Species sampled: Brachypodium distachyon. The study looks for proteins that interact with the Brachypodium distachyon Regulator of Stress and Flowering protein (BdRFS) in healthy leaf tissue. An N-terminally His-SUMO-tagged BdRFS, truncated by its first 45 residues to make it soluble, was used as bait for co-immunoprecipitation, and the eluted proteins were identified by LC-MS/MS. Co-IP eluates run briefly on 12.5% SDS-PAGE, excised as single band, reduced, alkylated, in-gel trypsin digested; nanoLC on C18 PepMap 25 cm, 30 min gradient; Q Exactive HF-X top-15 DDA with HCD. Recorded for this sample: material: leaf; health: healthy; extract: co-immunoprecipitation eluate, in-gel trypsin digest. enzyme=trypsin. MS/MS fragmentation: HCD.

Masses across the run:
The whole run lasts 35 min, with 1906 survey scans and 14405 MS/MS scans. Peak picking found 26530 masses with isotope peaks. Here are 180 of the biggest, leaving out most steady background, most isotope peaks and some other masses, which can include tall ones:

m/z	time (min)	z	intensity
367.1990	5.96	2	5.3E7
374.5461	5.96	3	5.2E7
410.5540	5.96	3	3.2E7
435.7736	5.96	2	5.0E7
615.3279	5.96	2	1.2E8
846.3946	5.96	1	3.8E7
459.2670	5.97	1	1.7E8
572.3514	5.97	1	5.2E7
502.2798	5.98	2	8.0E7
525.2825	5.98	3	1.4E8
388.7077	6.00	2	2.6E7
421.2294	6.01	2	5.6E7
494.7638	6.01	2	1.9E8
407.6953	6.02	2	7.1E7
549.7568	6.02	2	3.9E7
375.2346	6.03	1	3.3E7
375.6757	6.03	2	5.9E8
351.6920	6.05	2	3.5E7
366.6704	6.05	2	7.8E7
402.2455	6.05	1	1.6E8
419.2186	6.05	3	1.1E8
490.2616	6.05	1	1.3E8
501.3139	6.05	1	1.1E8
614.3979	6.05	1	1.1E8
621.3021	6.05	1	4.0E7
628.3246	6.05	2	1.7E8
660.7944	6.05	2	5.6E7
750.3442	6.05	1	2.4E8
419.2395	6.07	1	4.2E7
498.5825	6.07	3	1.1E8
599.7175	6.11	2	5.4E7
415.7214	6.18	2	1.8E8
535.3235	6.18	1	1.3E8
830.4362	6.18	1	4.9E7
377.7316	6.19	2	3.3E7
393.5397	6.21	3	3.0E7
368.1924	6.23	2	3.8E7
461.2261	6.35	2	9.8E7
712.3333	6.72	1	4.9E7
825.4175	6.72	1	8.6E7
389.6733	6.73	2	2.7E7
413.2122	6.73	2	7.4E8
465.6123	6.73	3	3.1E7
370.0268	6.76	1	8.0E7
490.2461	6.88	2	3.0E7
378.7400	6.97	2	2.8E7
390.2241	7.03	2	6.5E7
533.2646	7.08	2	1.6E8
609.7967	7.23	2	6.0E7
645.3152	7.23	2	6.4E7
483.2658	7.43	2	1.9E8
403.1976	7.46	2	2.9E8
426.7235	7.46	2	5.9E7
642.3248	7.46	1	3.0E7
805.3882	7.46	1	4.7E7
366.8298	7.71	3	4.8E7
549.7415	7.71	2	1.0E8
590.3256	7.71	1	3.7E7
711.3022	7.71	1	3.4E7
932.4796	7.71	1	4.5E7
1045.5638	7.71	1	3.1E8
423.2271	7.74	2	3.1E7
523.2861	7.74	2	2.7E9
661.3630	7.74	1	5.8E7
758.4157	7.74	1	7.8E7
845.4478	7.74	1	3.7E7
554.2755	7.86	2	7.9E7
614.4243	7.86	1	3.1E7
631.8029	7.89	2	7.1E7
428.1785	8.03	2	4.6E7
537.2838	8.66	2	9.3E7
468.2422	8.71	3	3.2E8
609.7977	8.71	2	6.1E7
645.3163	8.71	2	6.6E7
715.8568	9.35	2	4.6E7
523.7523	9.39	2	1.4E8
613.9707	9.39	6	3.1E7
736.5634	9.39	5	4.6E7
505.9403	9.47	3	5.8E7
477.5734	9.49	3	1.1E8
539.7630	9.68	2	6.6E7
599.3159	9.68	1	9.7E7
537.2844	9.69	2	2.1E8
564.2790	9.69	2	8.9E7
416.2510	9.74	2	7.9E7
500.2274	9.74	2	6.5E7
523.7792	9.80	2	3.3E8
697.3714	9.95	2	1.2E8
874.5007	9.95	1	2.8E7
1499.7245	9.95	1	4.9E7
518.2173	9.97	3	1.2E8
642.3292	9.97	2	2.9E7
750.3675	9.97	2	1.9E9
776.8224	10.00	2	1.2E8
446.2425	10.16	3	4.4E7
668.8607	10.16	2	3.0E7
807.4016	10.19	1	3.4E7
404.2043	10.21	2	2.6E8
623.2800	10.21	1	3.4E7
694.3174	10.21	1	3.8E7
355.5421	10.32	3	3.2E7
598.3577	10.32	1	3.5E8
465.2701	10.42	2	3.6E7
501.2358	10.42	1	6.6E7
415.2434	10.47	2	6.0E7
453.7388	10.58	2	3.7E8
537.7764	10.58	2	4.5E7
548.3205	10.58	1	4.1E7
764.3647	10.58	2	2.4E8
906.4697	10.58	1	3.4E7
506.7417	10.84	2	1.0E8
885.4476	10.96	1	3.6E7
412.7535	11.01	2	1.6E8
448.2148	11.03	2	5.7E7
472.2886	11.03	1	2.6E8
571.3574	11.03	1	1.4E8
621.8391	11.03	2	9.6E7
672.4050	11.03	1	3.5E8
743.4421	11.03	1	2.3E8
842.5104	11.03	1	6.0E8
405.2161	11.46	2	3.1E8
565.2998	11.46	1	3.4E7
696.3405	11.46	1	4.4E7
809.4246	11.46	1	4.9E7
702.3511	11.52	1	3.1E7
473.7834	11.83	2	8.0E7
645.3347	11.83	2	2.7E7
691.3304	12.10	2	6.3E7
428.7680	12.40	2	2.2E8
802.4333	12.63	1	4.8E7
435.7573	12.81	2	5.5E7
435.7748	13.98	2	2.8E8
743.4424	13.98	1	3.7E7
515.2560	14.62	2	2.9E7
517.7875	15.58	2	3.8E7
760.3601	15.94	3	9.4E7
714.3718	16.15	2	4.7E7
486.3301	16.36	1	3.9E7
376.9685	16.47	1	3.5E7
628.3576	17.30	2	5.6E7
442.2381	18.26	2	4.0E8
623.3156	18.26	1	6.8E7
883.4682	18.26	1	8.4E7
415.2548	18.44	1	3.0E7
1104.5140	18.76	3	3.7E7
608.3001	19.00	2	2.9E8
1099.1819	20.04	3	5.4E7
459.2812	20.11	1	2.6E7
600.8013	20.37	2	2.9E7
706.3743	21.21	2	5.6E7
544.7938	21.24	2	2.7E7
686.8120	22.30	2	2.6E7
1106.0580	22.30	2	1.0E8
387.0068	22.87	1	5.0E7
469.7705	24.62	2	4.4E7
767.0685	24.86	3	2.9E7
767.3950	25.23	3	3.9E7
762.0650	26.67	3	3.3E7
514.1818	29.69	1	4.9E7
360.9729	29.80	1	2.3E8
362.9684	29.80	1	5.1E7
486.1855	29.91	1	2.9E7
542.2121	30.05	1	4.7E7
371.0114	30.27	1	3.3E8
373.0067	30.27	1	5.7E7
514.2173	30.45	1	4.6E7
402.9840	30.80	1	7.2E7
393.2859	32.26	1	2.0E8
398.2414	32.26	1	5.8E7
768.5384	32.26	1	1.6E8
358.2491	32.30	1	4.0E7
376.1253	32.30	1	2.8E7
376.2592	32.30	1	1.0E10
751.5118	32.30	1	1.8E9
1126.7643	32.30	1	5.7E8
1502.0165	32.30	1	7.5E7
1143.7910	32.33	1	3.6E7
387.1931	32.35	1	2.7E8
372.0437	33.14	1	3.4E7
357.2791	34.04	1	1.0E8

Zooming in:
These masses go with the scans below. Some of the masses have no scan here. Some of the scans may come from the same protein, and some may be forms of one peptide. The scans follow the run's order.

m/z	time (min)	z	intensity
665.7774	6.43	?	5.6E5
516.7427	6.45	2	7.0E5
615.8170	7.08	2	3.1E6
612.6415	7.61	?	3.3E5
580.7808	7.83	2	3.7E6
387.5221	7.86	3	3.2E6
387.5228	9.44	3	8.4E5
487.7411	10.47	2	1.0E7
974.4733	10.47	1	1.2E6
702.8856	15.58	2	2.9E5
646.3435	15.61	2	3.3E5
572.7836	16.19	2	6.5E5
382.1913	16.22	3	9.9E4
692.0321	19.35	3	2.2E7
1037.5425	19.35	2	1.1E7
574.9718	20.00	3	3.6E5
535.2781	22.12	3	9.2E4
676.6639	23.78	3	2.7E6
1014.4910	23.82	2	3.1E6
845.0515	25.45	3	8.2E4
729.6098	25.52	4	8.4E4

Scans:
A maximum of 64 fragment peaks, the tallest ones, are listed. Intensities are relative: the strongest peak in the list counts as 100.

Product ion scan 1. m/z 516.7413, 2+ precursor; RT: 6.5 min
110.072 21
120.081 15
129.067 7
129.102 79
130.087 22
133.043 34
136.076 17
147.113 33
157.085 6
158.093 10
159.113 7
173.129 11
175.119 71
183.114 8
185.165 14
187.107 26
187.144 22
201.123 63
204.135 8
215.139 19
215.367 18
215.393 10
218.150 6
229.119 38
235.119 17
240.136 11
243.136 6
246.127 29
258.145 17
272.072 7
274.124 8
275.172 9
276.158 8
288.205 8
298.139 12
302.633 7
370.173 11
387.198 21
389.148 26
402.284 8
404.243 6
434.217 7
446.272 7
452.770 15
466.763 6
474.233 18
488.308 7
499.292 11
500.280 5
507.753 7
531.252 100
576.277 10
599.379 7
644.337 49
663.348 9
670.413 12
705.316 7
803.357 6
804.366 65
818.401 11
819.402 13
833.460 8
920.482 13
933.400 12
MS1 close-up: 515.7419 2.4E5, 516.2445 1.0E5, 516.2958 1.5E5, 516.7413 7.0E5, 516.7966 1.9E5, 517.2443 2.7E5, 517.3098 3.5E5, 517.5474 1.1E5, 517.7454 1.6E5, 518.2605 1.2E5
Leading candidate: VQ(deam)C(cam)LGSPDR
Confidence: very high
Fragment ions:
- C(cam) immonium, 133.043
- y(1)-NH3, 158.093
- y(1), 175.119
- a(2), 201.123
- b(2), 229.119
- int LGS-H2O, 240.136
- int C(cam)L-CO, 246.127
- int LGS, 258.145
- int C(cam)L, 274.124
- y(3)-NH3, 370.173
- y(3), 387.198
- b(3), 389.148
- y(4), 474.233
- y(5), 531.252
- y(6), 644.337
- y(7), 804.366
- y(8), 933.400

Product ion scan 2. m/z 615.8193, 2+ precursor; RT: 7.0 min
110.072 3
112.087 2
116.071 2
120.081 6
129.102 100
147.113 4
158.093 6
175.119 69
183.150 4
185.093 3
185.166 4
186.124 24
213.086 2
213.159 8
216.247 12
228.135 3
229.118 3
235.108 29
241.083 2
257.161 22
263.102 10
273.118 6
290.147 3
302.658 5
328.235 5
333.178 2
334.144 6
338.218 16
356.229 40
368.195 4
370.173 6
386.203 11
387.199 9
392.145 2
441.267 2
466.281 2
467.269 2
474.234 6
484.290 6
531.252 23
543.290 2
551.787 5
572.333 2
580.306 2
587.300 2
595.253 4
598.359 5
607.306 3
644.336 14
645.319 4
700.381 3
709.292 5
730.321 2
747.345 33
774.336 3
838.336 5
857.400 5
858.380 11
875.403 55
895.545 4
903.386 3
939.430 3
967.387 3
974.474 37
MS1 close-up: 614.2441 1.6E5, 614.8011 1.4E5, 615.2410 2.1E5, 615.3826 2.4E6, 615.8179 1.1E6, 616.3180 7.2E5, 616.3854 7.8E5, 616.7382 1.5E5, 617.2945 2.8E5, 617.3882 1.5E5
Against scan 1, this peptide measures about 198.16 Da heavier. Shared peaks include scan 1's y(1), y(3), y(4), y(5) and y(6). Shifted by that mass: scan 1's b(3) to 587.300 (b(6) here).
Leading candidate: AGKVQCLGSPDR
Confidence: very high
Fragment ions:
- R-NH3 immonium, 112.087
- y(1)-NH3, 158.093
- y(1), 175.119
- int SP, 185.093
- int GK, 186.124
- int PD, 213.086
- int VQ, 228.135
- b(3), 257.161
- y(2)-NH3, 273.118
- y(2), 290.147
- a(4), 328.235
- b(4)-H2O, 338.218
- b(4), 356.229
- y(3)-NH3, 370.173
- y(3), 387.199
- b(5)-H2O, 466.281
- y(4), 474.234
- b(5), 484.290
- y(5), 531.252
- y(10)²⁺, 551.787
- b(6), 587.300
- p-NH3²⁺, 607.306
- y(6), 644.336
- b(7), 700.381
- y(7)-NH3, 730.321
- y(7), 747.345
- y(8)-H2O, 857.400
- y(8)-NH3, 858.380
- y(8), 875.403
- y(9), 974.474

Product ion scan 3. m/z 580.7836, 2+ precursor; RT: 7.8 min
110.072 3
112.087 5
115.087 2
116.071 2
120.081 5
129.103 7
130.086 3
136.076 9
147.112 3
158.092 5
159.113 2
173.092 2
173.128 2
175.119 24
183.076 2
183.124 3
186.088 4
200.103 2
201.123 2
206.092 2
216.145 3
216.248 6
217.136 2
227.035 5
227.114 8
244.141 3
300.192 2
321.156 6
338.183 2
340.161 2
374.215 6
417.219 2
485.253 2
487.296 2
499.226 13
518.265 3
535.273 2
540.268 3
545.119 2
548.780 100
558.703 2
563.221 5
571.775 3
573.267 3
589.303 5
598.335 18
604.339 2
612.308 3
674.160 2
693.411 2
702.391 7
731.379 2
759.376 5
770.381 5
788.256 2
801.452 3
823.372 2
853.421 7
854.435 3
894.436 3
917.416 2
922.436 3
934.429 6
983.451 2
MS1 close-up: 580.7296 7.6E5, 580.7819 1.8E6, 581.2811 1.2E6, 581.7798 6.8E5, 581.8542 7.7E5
Leading candidate: SRM(ox)GDLFYR
Confidence: very high
Fragment ions:
- R-NH3 immonium, 112.087
- F immonium, 120.081
- Y immonium, 136.076
- y(1)-NH3, 158.092
- y(1), 175.119
- a(2), 216.145
- b(2)-NH3, 227.114
- b(2), 244.141
- y(2)-NH3, 321.156
- y(2), 338.183
- y(3), 485.253
- b(5)-CH4SO, 499.226
- p-CH4SO²⁺, 548.780
- b(5), 563.221
- p-H2O²⁺, 571.775
- y(4), 598.335
- b(6)-CH4SO, 612.308
- b(7)-CH4SO, 759.376
- y(6), 770.381
- b(7), 823.372
- y(7)-CH4SO, 853.421
- y(7), 917.416
- b(8)-CH4SO, 922.436

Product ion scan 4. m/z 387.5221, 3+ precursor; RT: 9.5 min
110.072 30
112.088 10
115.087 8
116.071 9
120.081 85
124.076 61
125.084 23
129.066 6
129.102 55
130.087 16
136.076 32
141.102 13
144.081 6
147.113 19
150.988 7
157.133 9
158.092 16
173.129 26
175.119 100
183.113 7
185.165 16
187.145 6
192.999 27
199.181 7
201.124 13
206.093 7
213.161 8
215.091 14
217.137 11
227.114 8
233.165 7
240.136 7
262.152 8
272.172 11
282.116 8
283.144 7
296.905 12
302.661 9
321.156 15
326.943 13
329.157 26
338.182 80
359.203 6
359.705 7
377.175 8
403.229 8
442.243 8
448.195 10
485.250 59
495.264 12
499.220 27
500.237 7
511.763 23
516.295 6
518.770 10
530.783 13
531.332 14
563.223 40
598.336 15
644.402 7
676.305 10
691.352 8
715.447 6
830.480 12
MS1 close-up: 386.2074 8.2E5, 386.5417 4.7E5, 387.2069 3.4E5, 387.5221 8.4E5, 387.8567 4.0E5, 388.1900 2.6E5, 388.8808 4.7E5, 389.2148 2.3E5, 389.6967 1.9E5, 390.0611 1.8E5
The same neutral mass as scan 3, at another charge, but 2 min later. The peaks in common include scan 3's b(5), y(1), y(2), y(3) and y(4).
Leading candidate: SRM(ox)GDLFYR
Confidence: very high
Fragment ions:
- R-NH3 immonium, 112.088
- F immonium, 120.081
- Y immonium, 136.076
- y(1)-NH3, 158.092
- y(1), 175.119
- b(2)-NH3, 227.114
- b(5)²⁺, 282.116
- y(2)-NH3, 321.156
- y(2), 338.182
- b(4), 448.195
- y(3), 485.250
- b(5), 563.223
- y(4), 598.336
- b(6), 676.305

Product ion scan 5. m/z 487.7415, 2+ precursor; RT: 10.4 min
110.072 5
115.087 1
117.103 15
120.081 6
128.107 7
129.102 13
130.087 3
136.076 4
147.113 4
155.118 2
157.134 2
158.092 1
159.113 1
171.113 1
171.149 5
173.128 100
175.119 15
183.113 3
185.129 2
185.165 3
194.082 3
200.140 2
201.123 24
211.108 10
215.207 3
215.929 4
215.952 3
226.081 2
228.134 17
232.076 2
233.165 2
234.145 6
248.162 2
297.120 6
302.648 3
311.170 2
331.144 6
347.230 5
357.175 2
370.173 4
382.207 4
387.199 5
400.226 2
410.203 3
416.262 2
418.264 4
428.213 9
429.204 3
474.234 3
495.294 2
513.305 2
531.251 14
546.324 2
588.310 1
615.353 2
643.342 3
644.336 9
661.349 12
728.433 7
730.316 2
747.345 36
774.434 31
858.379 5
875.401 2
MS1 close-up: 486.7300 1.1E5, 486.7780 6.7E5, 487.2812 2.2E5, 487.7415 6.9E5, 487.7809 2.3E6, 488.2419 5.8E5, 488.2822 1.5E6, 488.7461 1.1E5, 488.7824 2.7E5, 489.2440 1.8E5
Against scan 1, this peptide measures about 58.00 Da lighter. The peaks in common include that scan's y(1), y(3), y(4), y(5) and y(6). Moved by the same mass: scan 1's b(3) to 331.144, y(8) to 875.401.
Leading candidate: VQCLGSPDR
Confidence: very high
Fragment ions:
- y(1)-NH3, 158.092
- y(1), 175.119
- a(2), 200.140
- b(2)-NH3, 211.108
- b(2), 228.134
- b(3), 331.144
- y(3)-NH3, 370.173
- y(3), 387.199
- y(8)-H2O²⁺, 429.204
- y(4), 474.234
- y(5), 531.251
- y(6), 644.336
- y(7)-NH3, 730.316
- y(7), 747.345
- y(8)-NH3, 858.379
- y(8), 875.401

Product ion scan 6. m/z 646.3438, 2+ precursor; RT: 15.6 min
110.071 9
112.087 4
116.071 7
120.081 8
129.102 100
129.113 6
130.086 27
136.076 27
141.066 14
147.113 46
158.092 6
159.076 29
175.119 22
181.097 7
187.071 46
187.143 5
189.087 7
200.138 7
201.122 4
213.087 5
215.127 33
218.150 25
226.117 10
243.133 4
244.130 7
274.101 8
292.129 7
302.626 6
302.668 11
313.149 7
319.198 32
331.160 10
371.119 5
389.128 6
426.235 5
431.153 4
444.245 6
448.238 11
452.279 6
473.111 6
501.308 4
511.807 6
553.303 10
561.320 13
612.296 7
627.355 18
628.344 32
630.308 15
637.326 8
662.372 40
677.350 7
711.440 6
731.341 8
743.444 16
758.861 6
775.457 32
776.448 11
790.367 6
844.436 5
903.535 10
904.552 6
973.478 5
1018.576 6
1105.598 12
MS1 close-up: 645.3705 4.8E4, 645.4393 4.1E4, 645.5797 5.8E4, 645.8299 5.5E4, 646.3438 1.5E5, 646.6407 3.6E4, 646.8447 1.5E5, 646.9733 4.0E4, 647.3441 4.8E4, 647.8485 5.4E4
Leading candidate: GESDKITLETAK
Confidence: very high
Fragment ions:
- y(1)-H2O, 129.102
- y(1)-NH3, 130.086
- y(1), 147.113
- a(2), 159.076
- b(2), 187.071
- y(2)-H2O, 200.138
- y(2)-NH3, 201.122
- y(2), 218.150
- int LE, 243.133
- int DK, 244.130
- b(3), 274.101
- int SDK-H2O, 313.149
- y(3), 319.198
- int SDK, 331.160
- b(4)-H2O, 371.119
- b(4), 389.128
- int SDKI, 444.245
- y(4), 448.238
- y(8)²⁺, 452.279
- y(10)²⁺, 553.303
- y(5), 561.320
- b(6)-H2O, 612.296
- b(6), 630.308
- p-H2O²⁺, 637.326
- y(6), 662.372
- y(7), 775.457
- b(8), 844.436
- y(8), 903.535
- b(9), 973.478
- y(9), 1018.576
- y(10), 1105.598

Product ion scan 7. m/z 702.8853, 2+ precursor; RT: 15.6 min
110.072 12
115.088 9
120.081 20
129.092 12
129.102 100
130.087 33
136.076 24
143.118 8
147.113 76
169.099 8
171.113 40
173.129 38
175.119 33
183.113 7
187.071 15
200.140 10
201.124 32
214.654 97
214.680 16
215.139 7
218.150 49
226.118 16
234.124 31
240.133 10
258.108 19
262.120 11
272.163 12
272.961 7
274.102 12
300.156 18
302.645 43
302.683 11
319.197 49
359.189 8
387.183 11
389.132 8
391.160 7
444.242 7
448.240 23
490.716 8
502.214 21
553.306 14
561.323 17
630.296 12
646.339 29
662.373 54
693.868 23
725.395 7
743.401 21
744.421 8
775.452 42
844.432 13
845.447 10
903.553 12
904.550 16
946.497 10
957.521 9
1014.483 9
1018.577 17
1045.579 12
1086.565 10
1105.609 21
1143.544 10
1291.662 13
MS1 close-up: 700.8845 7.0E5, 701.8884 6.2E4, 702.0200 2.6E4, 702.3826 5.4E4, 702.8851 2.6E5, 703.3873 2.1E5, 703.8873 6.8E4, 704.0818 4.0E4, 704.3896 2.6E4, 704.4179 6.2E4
Compared with scan 6, the neutral mass is about 113.08 Da heavier. Shared peaks include that scan's y(4), y(5), y(6), y(7), y(8), y(9), y(10) and y(10)²⁺. Shifted by that mass: scan 6's b(2) to 300.156 (b(3) here), b(3) to 387.183 (b(4) here), b(4) to 502.214 (b(5) here), b(6) to 743.401 (b(7) here), b(8) to 957.521 (b(9) here).
Leading candidate: LGESDKITLETAK
Confidence: very high
Fragment ions:
- y(1)-H2O, 129.102
- y(1)-NH3, 130.087
- a(2), 143.118
- y(1), 147.113
- b(2), 171.113
- int GE, 187.071
- y(2)-H2O, 200.140
- y(2)-NH3, 201.124
- int IT, 215.139
- y(2), 218.150
- a(3), 272.163
- int GES, 274.102
- b(3), 300.156
- y(3), 319.197
- a(4), 359.189
- b(4), 387.183
- int GESD, 389.132
- int SDKI, 444.242
- y(4), 448.240
- b(5), 502.214
- y(10)²⁺, 553.306
- y(5), 561.323
- y(12)²⁺, 646.339
- y(6), 662.373
- p-H2O²⁺, 693.868
- b(7), 743.401
- y(7), 775.452
- b(8), 844.432
- y(8), 903.553
- b(9), 957.521
- y(9), 1018.577
- b(10), 1086.565
- y(10), 1105.609
- y(12), 1291.662

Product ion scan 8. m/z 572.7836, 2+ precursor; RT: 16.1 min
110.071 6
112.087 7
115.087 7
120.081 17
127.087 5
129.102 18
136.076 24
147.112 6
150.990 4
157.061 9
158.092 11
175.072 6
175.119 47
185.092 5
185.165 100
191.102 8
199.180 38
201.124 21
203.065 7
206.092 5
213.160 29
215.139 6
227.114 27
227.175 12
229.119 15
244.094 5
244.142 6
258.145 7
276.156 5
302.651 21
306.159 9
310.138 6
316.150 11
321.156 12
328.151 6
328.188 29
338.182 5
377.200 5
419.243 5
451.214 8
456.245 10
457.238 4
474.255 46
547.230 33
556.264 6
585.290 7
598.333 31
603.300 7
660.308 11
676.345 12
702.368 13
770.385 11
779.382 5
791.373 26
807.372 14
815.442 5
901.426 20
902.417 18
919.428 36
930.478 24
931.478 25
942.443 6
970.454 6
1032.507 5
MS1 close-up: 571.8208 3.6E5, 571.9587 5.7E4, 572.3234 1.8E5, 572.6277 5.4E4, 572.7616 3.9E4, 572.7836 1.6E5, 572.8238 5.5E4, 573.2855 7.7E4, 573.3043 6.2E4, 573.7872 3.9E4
Compared with scan 4, the neutral mass is about 15.99 Da lighter. Recurring here: that scan's y(1), y(2) and y(4). Moved by the same mass: scan 4's b(5) to 547.230, b(6) to 660.308.
Leading candidate: SRMGDLFYR
Confidence: very high
Fragment ions:
- R-NH3 immonium, 112.087
- F immonium, 120.081
- Y immonium, 136.076
- y(1)-NH3, 158.092
- y(1), 175.119
- b(2)-NH3, 227.114
- b(2), 244.142
- y(2)-NH3, 321.156
- y(2), 338.182
- y(7)²⁺, 451.214
- b(5), 547.230
- y(4), 598.333
- b(6), 660.308
- y(6), 770.385
- b(7), 807.372
- y(7), 901.426
- b(8), 970.454
Another precursor seems to contribute: LLQDQELMR, charge 2, m/z 573.30; its peaks: b(2) 227.175, y(2) 306.159, y(3) 419.243, y(5) 676.345, y(6) 791.373, y(7) 919.428

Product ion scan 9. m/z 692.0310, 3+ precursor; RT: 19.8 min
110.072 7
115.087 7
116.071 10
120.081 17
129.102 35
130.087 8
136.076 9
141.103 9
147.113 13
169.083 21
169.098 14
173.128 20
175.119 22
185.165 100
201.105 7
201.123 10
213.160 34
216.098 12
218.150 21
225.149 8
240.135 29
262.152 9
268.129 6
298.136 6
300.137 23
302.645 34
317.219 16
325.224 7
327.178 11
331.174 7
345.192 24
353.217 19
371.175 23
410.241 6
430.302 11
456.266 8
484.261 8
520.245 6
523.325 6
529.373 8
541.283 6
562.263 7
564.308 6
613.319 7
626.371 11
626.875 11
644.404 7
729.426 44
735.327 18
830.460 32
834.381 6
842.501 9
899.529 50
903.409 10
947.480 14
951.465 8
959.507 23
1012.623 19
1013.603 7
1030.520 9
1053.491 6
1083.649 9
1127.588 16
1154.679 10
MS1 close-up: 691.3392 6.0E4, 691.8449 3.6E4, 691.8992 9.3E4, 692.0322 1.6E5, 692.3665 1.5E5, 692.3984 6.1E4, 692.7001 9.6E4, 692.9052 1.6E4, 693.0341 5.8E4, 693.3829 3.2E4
Leading candidate: LVSQKFEDPAEGEDVLVAK
Confidence: very high
Fragment ions:
- F immonium, 120.081
- y(1)-H2O, 129.102
- y(1)-NH3, 130.087
- y(1), 147.113
- a(2), 185.165
- y(2)-NH3, 201.123
- b(2), 213.160
- y(2), 218.150
- y(3), 317.219
- b(4)-H2O, 410.241
- y(4), 430.302
- int KFED, 520.245
- y(5), 529.373
- y(11)²⁺, 564.308
- y(6), 644.404
- y(8), 830.460
- b(8), 947.480
- y(9), 959.507
- y(11), 1127.588

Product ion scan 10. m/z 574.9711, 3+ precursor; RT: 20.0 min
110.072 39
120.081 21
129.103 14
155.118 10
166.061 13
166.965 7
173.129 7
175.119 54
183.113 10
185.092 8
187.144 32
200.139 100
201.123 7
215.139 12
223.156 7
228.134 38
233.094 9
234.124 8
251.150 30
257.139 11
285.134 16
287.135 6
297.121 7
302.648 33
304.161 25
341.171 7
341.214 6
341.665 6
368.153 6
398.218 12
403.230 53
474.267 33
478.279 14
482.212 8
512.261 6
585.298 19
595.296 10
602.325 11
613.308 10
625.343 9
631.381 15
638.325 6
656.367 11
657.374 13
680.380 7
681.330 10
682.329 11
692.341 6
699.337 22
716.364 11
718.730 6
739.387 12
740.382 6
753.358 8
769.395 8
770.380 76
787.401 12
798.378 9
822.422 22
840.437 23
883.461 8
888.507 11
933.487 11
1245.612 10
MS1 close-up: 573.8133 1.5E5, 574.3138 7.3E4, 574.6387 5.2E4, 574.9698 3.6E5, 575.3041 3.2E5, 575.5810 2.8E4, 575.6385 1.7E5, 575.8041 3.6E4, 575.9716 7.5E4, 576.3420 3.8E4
Leading candidate: no reliable match

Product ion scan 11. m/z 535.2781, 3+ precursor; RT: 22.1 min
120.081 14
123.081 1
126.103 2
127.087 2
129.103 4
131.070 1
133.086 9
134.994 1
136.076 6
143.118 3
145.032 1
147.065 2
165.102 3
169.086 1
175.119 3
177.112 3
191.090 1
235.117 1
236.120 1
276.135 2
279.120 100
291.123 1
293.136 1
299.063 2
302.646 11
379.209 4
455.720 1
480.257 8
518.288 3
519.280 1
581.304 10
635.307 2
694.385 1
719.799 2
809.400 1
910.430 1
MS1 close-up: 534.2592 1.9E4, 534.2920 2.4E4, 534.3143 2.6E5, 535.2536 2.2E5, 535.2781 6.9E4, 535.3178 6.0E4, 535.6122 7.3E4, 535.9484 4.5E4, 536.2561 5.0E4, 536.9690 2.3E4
Leading candidate: FQKLYDDLTTGFR
Confidence: very high
Fragment ions:
- F immonium, 120.081
- Y immonium, 136.076
- y(1), 175.119
- b(2), 276.135
- y(3), 379.209
- b(7)²⁺, 455.720
- y(4), 480.257
- y(5), 581.304
- y(6), 694.385
- b(7), 910.430

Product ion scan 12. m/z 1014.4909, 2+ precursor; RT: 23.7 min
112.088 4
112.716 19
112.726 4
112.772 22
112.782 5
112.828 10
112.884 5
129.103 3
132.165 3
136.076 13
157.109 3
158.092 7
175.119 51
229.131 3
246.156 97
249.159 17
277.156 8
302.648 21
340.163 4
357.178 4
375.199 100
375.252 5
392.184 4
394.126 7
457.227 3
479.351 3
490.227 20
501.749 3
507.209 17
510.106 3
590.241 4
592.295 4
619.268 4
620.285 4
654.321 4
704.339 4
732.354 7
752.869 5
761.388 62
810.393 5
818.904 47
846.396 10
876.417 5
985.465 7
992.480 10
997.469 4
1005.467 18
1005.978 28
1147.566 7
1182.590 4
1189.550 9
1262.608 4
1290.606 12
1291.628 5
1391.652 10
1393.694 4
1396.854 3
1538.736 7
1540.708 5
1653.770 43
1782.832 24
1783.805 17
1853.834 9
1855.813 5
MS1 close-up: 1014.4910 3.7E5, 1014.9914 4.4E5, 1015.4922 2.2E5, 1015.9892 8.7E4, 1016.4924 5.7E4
Leading candidate: LYDDLTTGFRNLEDEAR
Confidence: very high
Fragment ions:
- R-NH3 immonium, 112.088
- Y immonium, 136.076
- y(1)-H2O, 157.109
- y(1)-NH3, 158.092
- y(1), 175.119
- y(2)-NH3, 229.131
- y(2), 246.156
- a(2), 249.159
- b(2), 277.156
- int NLE, 357.178
- y(3), 375.199
- b(3), 392.184
- int YDD, 394.126
- y(4), 490.227
- y(8)²⁺, 501.749
- b(4), 507.209
- a(5), 592.295
- y(5), 619.268
- b(5), 620.285
- y(11)²⁺, 654.321
- y(6), 732.354
- y(13)-NH3²⁺, 752.869
- y(13)²⁺, 761.388
- y(14)-NH3²⁺, 810.393
- y(14)²⁺, 818.904
- y(7), 846.396
- y(15)²⁺, 876.417
- y(8)-NH3, 985.465
- p-H2O²⁺, 1005.467
- p-NH3²⁺, 1005.978
- b(10), 1182.590
- y(10)-NH3, 1189.550
- y(11)-NH3, 1290.606
- y(12)-NH3, 1391.652
- b(13), 1538.736
- b(14), 1653.770
- b(15), 1782.832
- b(16), 1853.834

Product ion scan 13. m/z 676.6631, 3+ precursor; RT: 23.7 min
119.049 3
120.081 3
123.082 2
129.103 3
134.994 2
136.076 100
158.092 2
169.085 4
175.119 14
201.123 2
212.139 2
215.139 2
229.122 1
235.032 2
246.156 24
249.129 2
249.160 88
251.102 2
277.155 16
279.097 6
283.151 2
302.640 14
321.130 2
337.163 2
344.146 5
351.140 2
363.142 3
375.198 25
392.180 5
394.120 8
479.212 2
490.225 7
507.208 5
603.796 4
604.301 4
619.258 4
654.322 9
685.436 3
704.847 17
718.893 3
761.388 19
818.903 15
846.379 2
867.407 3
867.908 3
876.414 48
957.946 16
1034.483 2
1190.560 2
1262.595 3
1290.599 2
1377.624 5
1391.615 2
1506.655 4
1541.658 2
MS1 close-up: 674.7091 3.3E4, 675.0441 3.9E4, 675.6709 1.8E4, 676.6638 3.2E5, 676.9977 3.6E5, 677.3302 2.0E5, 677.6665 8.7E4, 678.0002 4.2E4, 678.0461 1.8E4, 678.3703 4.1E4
The same neutral mass as scan 12, in a different charge state and at about the same time. The peaks in common include that scan's y(1), y(2), y(3), y(4), y(11)²⁺, y(13)²⁺, y(14)²⁺ and y(15)²⁺.
Leading candidate: LYDDLTTGFRNLEDEAR
Confidence: very high
Fragment ions:
- F immonium, 120.081
- Y immonium, 136.076
- y(1)-NH3, 158.092
- y(1), 175.119
- int LT, 215.139
- y(2), 246.156
- a(2), 249.160
- int YD-CO, 251.102
- b(2), 277.155
- int YD, 279.097
- int DDL, 344.146
- y(3), 375.198
- b(3), 392.180
- a(4), 479.212
- y(4), 490.225
- b(4), 507.208
- y(10)²⁺, 603.796
- y(10)²⁺ 13C, 604.301
- y(11)²⁺, 654.322
- y(12)²⁺, 704.847
- y(13)²⁺, 761.388
- y(14)²⁺, 818.903
- y(15)-H2O²⁺, 867.407
- y(15)-NH3²⁺, 867.908
- y(15)²⁺, 876.414
- y(16)²⁺, 957.946
- y(11)-NH3, 1290.599

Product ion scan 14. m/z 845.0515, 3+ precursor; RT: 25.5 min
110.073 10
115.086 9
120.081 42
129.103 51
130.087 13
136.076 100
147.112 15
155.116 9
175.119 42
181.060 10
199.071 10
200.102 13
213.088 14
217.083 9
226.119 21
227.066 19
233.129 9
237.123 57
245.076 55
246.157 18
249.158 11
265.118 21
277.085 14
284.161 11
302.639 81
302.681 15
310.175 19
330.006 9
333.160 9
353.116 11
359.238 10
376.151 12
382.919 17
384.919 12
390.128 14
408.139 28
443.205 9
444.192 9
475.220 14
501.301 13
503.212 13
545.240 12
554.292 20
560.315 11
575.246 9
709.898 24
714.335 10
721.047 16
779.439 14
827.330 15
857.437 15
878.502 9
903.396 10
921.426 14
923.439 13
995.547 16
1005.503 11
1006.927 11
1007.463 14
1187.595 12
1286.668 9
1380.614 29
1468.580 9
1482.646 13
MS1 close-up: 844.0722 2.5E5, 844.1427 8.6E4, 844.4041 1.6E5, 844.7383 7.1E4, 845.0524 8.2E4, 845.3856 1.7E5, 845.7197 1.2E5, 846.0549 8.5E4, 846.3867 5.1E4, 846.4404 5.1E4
Leading candidate: EDYLAQNAFTPYDKYC(cam)PFYK
Confidence: high
Fragment ions:
- F immonium, 120.081
- y(1)-H2O, 129.103
- y(1)-NH3, 130.087
- Y immonium, 136.076
- y(1), 147.112
- a(2), 217.083
- b(2)-H2O, 227.066
- b(2), 245.076
- y(2), 310.175
- int PYD, 376.151
- b(3)-H2O, 390.128
- b(3), 408.139
- b(4)-H2O, 503.212
- y(4), 554.292
- y(5), 714.335
- y(7), 1005.503
- y(10), 1380.614

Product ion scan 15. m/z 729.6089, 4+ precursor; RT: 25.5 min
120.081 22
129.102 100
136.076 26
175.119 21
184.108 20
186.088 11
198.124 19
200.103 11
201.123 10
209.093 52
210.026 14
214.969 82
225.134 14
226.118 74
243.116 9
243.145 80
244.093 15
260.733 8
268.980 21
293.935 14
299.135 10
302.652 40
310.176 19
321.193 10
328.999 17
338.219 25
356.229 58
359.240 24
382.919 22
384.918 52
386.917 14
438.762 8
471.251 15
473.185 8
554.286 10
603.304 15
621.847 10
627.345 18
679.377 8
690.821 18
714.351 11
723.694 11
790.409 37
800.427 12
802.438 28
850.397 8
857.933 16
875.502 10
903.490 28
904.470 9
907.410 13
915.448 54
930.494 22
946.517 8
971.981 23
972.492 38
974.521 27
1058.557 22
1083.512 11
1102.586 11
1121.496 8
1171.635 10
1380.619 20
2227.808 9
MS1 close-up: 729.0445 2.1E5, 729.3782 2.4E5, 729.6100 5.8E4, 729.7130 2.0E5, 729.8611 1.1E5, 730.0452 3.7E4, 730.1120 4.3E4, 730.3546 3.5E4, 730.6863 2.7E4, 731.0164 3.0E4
Relative to scan 14, the neutral mass is about 382.27 Da heavier. Recurring here: that scan's y(2) and y(10). Moved by the same mass: that scan's b(2) to 627.345 (b(5) here), b(3) to 790.409 (b(6) here).
Leading candidate: LLREDYLAQNAFTPYDKYC(cam)PFYK
Confidence: high
Fragment ions:
- F immonium, 120.081
- y(1)-H2O, 129.102
- Y immonium, 136.076
- y(2), 310.176
- b(5), 627.345
- y(10)²⁺, 690.821
- b(6), 790.409
- y(13)²⁺, 850.397
- a(7), 875.502
- b(7), 903.490
- y(14)²⁺, 907.410
- b(8), 974.521
- b(9), 1102.586
- y(10), 1380.619

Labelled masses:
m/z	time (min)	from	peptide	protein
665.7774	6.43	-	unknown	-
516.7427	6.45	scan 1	VQ(deam)C(cam)LGSPDR	V-type proton ATPase catalytic subunit A (I1GVU2)
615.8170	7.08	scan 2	AGKVQCLGSPDR	V-type proton ATPase catalytic subunit A (I1GVU2)
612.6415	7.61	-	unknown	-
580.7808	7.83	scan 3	SRM(ox)GDLFYR	V-type proton ATPase catalytic subunit A (I1GVU2)
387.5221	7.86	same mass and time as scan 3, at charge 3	SRM(ox)GDLFYR	V-type proton ATPase catalytic subunit A (I1GVU2)
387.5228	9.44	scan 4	SRM(ox)GDLFYR	V-type proton ATPase catalytic subunit A (I1GVU2)
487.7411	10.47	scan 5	VQCLGSPDR	V-type proton ATPase catalytic subunit A (I1GVU2)
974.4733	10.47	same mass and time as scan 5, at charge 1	VQCLGSPDR	V-type proton ATPase catalytic subunit A (I1GVU2)
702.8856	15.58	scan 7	LGESDKITLETAK	V-type proton ATPase catalytic subunit A (I1GVU2)
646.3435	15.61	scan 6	GESDKITLETAK	V-type proton ATPase catalytic subunit A (I1GVU2)
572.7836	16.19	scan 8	SRMGDLFYR	V-type proton ATPase catalytic subunit A (I1GVU2)
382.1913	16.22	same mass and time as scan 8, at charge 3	SRMGDLFYR	V-type proton ATPase catalytic subunit A (I1GVU2)
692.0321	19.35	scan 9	LVSQKFEDPAEGEDVLVAK	V-type proton ATPase catalytic subunit A (I1GVU2)
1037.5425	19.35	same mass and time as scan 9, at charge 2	LVSQKFEDPAEGEDVLVAK	V-type proton ATPase catalytic subunit A (I1GVU2)
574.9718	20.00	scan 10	unknown	-
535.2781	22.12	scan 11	FQKLYDDLTTGFR	V-type proton ATPase catalytic subunit A (I1GVU2)
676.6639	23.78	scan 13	LYDDLTTGFRNLEDEAR	V-type proton ATPase catalytic subunit A (I1GVU2)
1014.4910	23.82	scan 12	LYDDLTTGFRNLEDEAR	V-type proton ATPase catalytic subunit A (I1GVU2)
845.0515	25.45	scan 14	EDYLAQNAFTPYDKYC(cam)PFYK	V-type proton ATPase catalytic subunit A (I1GVU2)
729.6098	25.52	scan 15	LLREDYLAQNAFTPYDKYC(cam)PFYK	V-type proton ATPase catalytic subunit A (I1GVU2)

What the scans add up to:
- Scans 1, 2, 3, 4, 5, 6, 7, 8, 9, 11, 12, 13, 14 and 15: 10 peptides of V-type proton ATPase catalytic subunit A (LOC100842214, I1GVU2). These scans cover residues 390-401, 502-537 and 574-621 of its 621 residues.